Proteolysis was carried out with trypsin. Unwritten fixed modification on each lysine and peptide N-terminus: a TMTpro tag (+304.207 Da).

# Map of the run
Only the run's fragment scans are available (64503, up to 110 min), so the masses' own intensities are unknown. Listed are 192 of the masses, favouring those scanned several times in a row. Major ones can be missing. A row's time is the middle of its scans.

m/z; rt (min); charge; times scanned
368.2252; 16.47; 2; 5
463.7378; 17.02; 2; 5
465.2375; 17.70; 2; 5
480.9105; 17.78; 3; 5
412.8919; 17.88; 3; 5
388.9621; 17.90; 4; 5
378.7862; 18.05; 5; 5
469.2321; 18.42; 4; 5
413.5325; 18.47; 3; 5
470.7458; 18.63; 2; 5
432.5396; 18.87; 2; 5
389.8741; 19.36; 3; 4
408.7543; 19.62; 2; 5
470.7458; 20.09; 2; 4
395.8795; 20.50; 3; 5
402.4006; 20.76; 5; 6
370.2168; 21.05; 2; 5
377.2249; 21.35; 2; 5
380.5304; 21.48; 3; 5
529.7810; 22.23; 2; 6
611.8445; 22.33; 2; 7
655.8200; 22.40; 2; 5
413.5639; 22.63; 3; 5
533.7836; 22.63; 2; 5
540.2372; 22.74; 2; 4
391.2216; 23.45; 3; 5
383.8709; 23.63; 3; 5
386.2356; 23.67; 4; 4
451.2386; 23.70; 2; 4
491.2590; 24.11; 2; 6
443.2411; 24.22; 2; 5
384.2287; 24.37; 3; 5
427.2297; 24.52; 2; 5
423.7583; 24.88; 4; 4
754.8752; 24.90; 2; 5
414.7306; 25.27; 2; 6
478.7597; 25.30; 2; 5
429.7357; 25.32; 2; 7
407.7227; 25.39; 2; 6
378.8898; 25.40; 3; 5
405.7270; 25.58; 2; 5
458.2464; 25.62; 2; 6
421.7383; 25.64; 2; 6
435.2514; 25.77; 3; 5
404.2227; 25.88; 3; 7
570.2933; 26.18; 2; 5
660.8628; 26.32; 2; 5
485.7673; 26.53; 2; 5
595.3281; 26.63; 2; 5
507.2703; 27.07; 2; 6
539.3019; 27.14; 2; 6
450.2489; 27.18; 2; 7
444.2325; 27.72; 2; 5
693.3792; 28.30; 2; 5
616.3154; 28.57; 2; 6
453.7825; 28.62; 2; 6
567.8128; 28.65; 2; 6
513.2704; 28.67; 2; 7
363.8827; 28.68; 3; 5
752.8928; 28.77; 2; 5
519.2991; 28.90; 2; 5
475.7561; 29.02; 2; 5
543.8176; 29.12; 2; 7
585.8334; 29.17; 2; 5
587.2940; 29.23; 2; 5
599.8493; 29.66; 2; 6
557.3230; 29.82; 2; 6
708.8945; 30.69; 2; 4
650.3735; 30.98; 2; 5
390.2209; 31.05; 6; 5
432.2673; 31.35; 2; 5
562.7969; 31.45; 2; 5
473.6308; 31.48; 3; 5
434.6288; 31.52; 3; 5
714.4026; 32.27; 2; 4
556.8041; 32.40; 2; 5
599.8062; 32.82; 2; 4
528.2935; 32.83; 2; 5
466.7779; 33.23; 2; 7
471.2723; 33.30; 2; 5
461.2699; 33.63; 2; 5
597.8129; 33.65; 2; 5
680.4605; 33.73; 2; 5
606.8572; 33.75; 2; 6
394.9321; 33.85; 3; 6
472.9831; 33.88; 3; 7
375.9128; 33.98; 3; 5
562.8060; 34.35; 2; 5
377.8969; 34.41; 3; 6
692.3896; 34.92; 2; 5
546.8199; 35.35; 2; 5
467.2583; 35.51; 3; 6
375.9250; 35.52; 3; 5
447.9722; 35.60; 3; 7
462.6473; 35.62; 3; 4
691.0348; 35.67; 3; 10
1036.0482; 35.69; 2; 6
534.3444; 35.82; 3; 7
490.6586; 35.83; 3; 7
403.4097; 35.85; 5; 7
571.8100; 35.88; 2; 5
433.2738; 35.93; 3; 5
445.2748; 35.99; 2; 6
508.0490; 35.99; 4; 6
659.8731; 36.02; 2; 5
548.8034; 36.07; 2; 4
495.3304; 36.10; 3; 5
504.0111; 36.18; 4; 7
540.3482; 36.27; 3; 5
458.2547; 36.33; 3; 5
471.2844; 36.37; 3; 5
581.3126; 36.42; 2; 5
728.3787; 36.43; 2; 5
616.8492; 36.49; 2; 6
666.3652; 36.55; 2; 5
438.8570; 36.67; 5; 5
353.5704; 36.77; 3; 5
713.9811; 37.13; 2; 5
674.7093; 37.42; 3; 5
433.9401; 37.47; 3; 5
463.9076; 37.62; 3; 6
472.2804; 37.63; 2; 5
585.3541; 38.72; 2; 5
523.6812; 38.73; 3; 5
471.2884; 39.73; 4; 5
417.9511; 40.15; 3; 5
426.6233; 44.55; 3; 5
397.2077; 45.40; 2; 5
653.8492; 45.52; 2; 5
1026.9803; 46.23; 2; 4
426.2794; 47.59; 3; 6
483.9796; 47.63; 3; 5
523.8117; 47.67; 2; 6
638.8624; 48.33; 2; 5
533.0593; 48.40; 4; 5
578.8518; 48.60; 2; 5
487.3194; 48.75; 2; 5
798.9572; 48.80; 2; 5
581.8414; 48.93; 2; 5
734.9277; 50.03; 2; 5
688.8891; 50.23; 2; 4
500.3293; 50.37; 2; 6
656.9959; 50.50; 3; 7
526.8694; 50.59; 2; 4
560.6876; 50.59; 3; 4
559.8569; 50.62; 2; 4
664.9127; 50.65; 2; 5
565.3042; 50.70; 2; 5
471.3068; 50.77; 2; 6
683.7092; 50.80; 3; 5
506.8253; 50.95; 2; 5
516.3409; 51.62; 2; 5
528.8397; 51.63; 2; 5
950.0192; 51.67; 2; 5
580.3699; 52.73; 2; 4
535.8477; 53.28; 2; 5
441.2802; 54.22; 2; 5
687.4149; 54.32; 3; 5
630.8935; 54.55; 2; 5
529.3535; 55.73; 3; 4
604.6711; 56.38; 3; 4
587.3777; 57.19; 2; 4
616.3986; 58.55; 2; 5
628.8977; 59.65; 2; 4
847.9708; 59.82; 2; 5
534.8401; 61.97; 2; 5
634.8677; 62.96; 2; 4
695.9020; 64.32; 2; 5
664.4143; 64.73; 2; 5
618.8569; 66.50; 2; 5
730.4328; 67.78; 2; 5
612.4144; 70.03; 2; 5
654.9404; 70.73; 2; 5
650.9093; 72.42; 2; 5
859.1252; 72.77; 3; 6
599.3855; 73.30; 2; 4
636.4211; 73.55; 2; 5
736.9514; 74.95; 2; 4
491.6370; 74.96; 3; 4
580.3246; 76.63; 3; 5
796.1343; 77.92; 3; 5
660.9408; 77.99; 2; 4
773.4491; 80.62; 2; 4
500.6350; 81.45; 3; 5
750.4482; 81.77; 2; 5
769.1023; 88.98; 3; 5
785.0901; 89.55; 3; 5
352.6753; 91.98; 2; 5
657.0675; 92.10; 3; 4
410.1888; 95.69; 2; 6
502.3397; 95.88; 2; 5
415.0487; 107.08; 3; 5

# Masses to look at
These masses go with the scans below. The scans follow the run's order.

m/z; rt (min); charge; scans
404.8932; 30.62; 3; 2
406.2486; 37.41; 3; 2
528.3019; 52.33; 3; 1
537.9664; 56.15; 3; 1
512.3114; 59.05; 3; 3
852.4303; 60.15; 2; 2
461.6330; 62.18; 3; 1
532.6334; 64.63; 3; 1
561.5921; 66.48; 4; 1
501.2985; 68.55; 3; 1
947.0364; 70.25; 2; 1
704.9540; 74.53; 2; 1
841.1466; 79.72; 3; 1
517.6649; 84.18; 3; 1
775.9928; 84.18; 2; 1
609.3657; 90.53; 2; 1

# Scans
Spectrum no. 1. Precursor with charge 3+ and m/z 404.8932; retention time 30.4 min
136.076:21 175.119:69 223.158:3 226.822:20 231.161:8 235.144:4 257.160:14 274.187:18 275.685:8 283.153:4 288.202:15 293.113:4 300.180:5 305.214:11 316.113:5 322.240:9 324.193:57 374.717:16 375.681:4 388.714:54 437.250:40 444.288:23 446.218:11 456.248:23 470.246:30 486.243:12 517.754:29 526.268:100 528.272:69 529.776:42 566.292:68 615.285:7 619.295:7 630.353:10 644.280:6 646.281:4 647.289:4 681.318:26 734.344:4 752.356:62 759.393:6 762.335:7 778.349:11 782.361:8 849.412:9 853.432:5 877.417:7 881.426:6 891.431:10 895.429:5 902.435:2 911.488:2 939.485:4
Ions assigned: y1 +R 175.12; y2 +V 274.19; y4 +YE 566.29; y6 +GE 752.36; b1++ +R 231.16; b3++ +GE 324.19; b5 +YE 939.49; b5++ 470.25; y2-NH3 257.16; y6-H2O 734.34; b3-NH3 630.35; a5 911.49; immonium Y 136.08; whole tag 305.21
Match: RGEYEVR (0.60); or GREEYVR (0.05)

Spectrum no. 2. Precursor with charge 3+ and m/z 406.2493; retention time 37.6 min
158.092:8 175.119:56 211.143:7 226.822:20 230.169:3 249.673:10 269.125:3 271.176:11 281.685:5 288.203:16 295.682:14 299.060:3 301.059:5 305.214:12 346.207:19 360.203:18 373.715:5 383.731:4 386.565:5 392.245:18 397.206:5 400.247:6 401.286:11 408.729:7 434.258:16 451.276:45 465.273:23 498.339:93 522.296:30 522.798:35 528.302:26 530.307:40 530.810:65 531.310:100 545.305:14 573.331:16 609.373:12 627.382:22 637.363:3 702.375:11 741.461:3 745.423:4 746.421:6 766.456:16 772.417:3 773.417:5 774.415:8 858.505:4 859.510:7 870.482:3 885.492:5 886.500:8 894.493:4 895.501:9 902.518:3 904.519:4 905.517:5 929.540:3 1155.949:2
Ions assigned: y1 +R 175.12; y2 +L 288.20; y3 +I 401.29; y4 +P 498.34; y4++ 249.67; y5 +E 627.38; y6++ +R 392.25; b1 +E 434.26; b2++ +R 295.68; b3++ +E 360.20; b4++ +P 408.73; b5 +I 929.54; b5++ 465.27; y1-NH3 158.09; y2-NH3 271.18; y5-H2O 609.37; y6-NH3 766.46; y6-NH3++ 383.73; b2-NH3 573.33; b3-NH3 702.38; p-H2O+++ 400.25; int(PI) 211.14; whole tag 305.21
Match: EREPILR (0.99)

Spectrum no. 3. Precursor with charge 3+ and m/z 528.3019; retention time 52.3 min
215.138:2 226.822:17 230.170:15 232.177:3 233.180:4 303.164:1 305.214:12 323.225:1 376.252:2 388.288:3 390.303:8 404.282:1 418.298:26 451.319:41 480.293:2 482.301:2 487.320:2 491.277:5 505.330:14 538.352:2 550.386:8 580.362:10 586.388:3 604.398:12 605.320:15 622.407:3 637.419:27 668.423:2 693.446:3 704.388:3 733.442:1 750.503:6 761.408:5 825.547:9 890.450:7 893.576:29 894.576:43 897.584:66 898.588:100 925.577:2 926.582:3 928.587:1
Ions assigned: y1 +K 451.32; y2 +E 580.36; y3 +L 693.45; b1 +A 376.25; b2 +D 491.28; b6 890.45; whole tag 305.21
Match: ADEGVNLEK (0.90)

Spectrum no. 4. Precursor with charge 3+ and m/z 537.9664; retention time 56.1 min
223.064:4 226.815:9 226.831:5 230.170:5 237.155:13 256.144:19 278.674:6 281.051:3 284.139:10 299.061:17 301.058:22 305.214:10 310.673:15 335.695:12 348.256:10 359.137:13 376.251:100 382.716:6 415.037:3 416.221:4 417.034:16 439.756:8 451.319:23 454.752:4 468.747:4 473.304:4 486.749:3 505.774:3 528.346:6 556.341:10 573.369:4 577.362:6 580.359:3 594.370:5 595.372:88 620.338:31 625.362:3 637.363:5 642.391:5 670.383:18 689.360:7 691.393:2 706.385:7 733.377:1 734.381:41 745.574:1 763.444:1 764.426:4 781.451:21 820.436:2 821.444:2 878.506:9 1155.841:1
Ions assigned: y1 +K 451.32; y3 +GS 595.37; y4 +W 781.45; y5 +P 878.51; y5++ 439.76; b1 +A 376.25; b2 +P 473.30; b3 +M[Oxidation] 620.34; b4 +N 734.38; y3-H2O 577.36; y4-H2O 763.44; y4-NH3 764.43; y4-NH3++ 382.72; b3-CH4SO 556.34; b4-CH4SO 670.38; a1 348.26; a4 706.39; int(PW-CO) 256.14; int(PW) 284.14; int(PM[Oxidation]N) 359.14; whole tag 305.21
Match: APM[Oxidation]NPWGSK (0.99)

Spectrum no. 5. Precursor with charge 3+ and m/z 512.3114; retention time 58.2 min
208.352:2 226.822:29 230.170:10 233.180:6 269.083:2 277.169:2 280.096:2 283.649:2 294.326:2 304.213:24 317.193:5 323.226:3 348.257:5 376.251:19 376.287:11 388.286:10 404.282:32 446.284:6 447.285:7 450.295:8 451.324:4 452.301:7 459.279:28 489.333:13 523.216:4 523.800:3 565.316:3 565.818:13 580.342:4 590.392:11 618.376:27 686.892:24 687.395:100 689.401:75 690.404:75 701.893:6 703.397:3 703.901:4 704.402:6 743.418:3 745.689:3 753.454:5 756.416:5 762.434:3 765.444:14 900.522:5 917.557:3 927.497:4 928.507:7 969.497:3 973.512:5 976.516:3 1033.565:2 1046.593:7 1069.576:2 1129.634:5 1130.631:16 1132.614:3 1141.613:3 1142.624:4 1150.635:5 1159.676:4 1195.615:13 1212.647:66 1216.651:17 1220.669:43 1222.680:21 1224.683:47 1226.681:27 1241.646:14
Ions assigned: y2++ +KR 304.21; y4 +FY 917.56; y4++ 459.28; y5 +E 1046.59; y5++ 523.80; y6 +I 1159.68; y6++ 580.34; b1 +A 376.25; b2 +I 489.33; b3 +E 618.38; b4 +F 765.44; b5 +Y 928.51; y3-NH3 753.45; y4-NH3 900.52; a1 348.26
Match: AIEFYKR (0.99)

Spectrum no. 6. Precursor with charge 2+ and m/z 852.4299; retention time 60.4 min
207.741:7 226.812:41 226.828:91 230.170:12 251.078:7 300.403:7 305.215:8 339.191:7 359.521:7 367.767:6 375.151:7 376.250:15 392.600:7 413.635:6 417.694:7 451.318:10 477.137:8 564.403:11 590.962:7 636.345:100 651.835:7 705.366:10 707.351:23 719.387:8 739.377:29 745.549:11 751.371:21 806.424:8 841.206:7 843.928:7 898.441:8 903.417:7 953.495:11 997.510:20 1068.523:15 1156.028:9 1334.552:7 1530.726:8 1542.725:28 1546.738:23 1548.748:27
Ions assigned: -
Match: no reliable match

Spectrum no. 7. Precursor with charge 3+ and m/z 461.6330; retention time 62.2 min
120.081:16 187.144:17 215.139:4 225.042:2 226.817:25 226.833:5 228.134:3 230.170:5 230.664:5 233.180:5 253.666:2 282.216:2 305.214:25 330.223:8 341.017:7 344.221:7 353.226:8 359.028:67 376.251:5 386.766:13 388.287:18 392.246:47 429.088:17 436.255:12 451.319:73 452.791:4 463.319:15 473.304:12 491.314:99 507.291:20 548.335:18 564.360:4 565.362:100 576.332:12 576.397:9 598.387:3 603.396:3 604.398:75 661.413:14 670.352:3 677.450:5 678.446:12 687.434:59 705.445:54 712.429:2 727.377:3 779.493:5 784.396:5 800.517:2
Ions assigned: y1 +K 451.32; y2 +N 565.36; y3 +I 678.45; y4 +T 779.49; b1 +S 392.25; b2 +V 491.31; b3 +L 604.40; b4 +T 705.45; y2-NH3 548.34; y3-NH3 661.41; b2-H2O 473.30; b4-H2O 687.43; b5-H2O 800.52; a2 463.32; a3 576.40; a4 677.45; int(LT-CO) 187.14; int(LT) 215.14; int(IN) 228.13; whole tag 305.21
Match: SVLTINK (0.99)
Apparently also in the isolation window: MAYGGFK [z=3] - b2 507.29; y2 598.39; b3 670.35; y4 712.43; b4 727.38; b5 784.40

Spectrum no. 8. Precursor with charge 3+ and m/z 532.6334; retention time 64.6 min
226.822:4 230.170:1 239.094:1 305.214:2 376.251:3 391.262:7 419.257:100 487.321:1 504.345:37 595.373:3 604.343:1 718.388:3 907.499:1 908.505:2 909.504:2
Relative to scan 4, the neutral mass is about 16.00 Da lighter. The peaks in common include that scan's b1 and y3. Shifted by that mass: scan 4's b3 to 604.34, b4 to 718.39.
Ions assigned: y3 +GSK 595.37; b1 +A 376.25; b3 +PM 604.34; b4 +N 718.39; whole tag 305.21
Match: APMNPWGSK (0.90)

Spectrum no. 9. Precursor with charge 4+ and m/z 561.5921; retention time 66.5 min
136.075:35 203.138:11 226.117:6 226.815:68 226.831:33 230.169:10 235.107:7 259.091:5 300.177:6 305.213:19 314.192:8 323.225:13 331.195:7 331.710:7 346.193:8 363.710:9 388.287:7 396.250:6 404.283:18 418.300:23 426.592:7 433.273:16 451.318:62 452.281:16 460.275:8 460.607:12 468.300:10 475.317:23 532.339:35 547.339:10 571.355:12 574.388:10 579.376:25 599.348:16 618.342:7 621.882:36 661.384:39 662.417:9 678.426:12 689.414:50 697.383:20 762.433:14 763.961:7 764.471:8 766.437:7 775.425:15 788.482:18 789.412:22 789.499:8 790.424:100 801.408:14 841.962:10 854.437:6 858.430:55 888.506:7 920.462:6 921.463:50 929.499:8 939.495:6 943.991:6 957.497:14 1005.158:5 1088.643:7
Ions assigned: y5++ 468.30; y8++ +GHL 621.88; y9++ +I 678.43; b1 +V 404.28; b2 +Q 532.34; b3 +E 661.38; b4 +N 775.43; b5 +L 888.51; whole tag 305.21
Match: VQENLIGHLVTQKR (0.99)

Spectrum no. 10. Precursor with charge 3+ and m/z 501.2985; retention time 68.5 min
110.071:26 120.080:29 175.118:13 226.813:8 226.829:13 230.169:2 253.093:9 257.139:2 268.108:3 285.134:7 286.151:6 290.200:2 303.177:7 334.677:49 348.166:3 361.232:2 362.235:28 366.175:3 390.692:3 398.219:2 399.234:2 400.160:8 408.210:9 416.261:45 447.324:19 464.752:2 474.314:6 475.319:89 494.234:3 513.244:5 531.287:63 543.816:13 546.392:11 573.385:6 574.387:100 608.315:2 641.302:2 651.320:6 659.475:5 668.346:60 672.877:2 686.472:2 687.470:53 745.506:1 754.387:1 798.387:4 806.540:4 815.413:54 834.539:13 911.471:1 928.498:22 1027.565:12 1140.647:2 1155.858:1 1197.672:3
Ions assigned: y1 +R 175.12; y2 +Q 303.18; y3 +I 416.26; y4 +D 531.29; y5 +H 668.35; y5++ 334.68; y6 +F 815.41; y6++ 408.21; y7 +L 928.50; y7++ 464.75; y8 +V 1027.57; y9 +I 1140.65; b1 +G 362.24; b2 +I 475.32; b3 +V 574.39; b4 +L 687.47; b5 +F 834.54; b7++ +HD 543.82; y2-NH3 286.15; y3-NH3 399.23; y4-H2O++ 257.14; y5-NH3 651.32; y6-NH3 798.39; y7-NH3 911.47; a2 447.32; a3 546.39; a4 659.48; a5 806.54; int(HD) 253.09; int(FH) 285.13; int(HDI) 366.18; int(LFH) 398.22; int(FHD) 400.16; int(HDIQ) 494.23; int(LFHD) 513.24; immonium H 110.07; immonium F 120.08
Match: GIVLFHDIQR (0.99)

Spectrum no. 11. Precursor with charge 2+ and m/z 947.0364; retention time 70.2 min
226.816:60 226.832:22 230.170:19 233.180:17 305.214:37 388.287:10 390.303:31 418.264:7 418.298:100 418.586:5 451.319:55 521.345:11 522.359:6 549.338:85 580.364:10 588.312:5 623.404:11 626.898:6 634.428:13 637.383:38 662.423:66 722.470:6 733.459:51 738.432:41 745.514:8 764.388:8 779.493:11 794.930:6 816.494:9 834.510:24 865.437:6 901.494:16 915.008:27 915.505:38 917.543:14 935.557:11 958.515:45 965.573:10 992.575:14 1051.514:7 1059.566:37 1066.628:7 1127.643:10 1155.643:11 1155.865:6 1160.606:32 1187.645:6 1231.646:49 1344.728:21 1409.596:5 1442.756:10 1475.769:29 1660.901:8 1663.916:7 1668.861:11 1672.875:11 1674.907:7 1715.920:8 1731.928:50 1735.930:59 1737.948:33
Ions assigned: y1 +K 451.32; y2 +E 580.36; y3 +G 637.38; y4 +T 738.43; y5 +Y 901.49; y6 +G 958.52; y7 +T 1059.57; y8 +T 1160.61; y9 +A 1231.65; y10 +I 1344.73; y11 +M 1475.77; b1 +I 418.30; b2 +M 549.34; b3 +I 662.42; b4 +A 733.46; b5 +T 834.51; b6 +T 935.56; b7 +G 992.58; b8 +Y 1155.64; b11 +TGE 1442.76; b5-H2O 816.49; b6-H2O 917.54; a1 390.30; a2 521.35; a3 634.43; a8 1127.64; whole tag 305.21
Match: IMIATTGYTGEK (0.99)

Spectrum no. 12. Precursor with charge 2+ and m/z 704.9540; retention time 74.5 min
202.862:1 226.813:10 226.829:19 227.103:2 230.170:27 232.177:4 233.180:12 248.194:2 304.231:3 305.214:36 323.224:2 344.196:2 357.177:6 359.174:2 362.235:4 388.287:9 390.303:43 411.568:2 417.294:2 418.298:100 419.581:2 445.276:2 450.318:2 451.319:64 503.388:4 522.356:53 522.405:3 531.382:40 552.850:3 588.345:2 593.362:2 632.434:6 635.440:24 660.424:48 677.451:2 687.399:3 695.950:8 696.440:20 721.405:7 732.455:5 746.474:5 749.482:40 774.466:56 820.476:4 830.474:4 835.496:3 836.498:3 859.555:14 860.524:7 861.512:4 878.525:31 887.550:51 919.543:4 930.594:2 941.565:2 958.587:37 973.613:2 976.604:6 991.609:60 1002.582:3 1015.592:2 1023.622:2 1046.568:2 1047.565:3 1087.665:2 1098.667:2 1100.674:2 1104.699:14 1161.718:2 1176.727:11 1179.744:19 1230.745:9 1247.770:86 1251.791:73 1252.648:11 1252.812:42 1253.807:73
Ions assigned: y1 +K 451.32; y2 +A 522.36; y3 +L 635.44; y4 +N 749.48; y5 +E 878.53; y6 +L 991.61; b1 +I 418.30; b2 +L 531.38; b3 +E 660.42; b4 +N 774.47; b5 +L 887.55; b6 +A 958.59; y4-NH3 732.46; b6-NH3 941.57; a1 390.30; a2 503.39; a3 632.43; a4 746.47; a5 859.56; a6 930.59; p-H2O++ 695.95; p-NH3++ 696.44; int(LEN) 357.18; whole tag 305.21
Match: ILENLAK (0.99)

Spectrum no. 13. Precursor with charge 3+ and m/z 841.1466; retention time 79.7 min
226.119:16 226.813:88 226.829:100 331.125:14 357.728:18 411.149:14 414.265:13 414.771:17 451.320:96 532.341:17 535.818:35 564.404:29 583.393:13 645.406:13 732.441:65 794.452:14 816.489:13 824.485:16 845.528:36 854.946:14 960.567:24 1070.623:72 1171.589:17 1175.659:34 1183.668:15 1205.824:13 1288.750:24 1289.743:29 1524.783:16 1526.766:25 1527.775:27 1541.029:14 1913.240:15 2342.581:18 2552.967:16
Ions assigned: y1 +K 451.32; y3 +GH 645.41; y4 +S 732.44; y7 +PQI 1070.62; y7++ 535.82; b2 +LN 532.34; b5 +LSL 845.53; b6 +D 960.57; b8 +SQ 1175.66; b9 +L 1288.75; y5-H2O++ 414.27; int(PQ) 226.12; int(DSQ) 331.13; b9 isotope 1289.74
Match: LNLSLDSQLYPQISGHK (0.99)

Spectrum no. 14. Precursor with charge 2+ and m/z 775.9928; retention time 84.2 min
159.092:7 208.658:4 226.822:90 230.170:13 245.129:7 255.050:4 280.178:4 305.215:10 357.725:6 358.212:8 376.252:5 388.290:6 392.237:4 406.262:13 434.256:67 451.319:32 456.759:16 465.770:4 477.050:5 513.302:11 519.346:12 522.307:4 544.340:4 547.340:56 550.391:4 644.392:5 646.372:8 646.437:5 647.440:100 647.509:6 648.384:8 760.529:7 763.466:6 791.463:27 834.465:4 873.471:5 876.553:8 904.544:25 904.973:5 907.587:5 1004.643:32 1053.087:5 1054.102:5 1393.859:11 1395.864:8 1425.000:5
Ions assigned: y1 +K 451.32; y2 +V 550.39; y3 +P 647.44; y4 +I 760.53; y5 +F 907.59; y6 +P 1004.64; b1 +E 434.26; b2 +I 547.34; b3 +P 644.39; b4 +F 791.46; b5 +I 904.54; a1 406.26; a2 519.35; a4 763.47; a5 876.55; int(PF) 245.13; int(IPF) 358.21; whole tag 305.22
Match: EIPFIPVK (0.99)

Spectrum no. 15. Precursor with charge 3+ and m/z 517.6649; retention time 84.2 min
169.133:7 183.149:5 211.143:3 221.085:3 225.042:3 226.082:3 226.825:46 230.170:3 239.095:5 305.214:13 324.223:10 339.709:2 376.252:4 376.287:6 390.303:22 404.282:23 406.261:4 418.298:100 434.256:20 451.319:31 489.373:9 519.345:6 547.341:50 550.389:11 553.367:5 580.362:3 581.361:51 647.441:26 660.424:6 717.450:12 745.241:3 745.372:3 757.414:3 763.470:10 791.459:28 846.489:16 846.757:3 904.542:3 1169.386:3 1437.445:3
Same neutral mass as scan 14, in a different charge state and at about the same time. Shared peaks include that scan's b1, b2, b4, b5, y1, y2 and y3.
Ions assigned: y1 +K 451.32; y2 +V 550.39; y3 +P 647.44; y3++ 324.22; b1 +E 434.26; b2 +I 547.34; b4 +PF 791.46; b5 +I 904.54; a1 406.26; a2 519.35; a4 763.47; whole tag 305.21
Match: EIPFIPVK (0.99)

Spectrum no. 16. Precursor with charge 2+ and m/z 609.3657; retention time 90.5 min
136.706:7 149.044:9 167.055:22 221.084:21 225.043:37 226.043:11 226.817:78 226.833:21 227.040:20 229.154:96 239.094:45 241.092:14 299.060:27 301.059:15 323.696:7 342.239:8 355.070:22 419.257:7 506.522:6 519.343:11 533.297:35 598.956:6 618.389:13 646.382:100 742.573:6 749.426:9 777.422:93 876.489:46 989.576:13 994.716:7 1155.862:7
Ions assigned: y2 +PL 229.15; y3 +L 342.24; b2 +GG 419.26; b3 +N 533.30; b4 +L 646.38; b5 +M 777.42; b6 +V 876.49; b7 +L 989.58; a4 618.39; a5 749.43
Match: GGNLMVLPL (0.99)

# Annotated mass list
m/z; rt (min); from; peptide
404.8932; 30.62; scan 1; RGEYEVR (uncertain)
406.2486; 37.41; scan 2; EREPILR
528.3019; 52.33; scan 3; ADEGVNLEK
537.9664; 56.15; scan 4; APM[Oxidation]NPWGSK
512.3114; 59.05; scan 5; AIEFYKR
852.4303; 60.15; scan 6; unknown
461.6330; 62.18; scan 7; SVLTINK
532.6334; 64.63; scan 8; APMNPWGSK
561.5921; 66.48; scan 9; VQENLIGHLVTQKR
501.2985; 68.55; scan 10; GIVLFHDIQR
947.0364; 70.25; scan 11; IMIATTGYTGEK
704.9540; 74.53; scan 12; ILENLAK
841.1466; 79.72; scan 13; LNLSLDSQLYPQISGHK
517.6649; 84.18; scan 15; EIPFIPVK
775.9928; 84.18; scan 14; EIPFIPVK
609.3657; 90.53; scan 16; GGNLMVLPL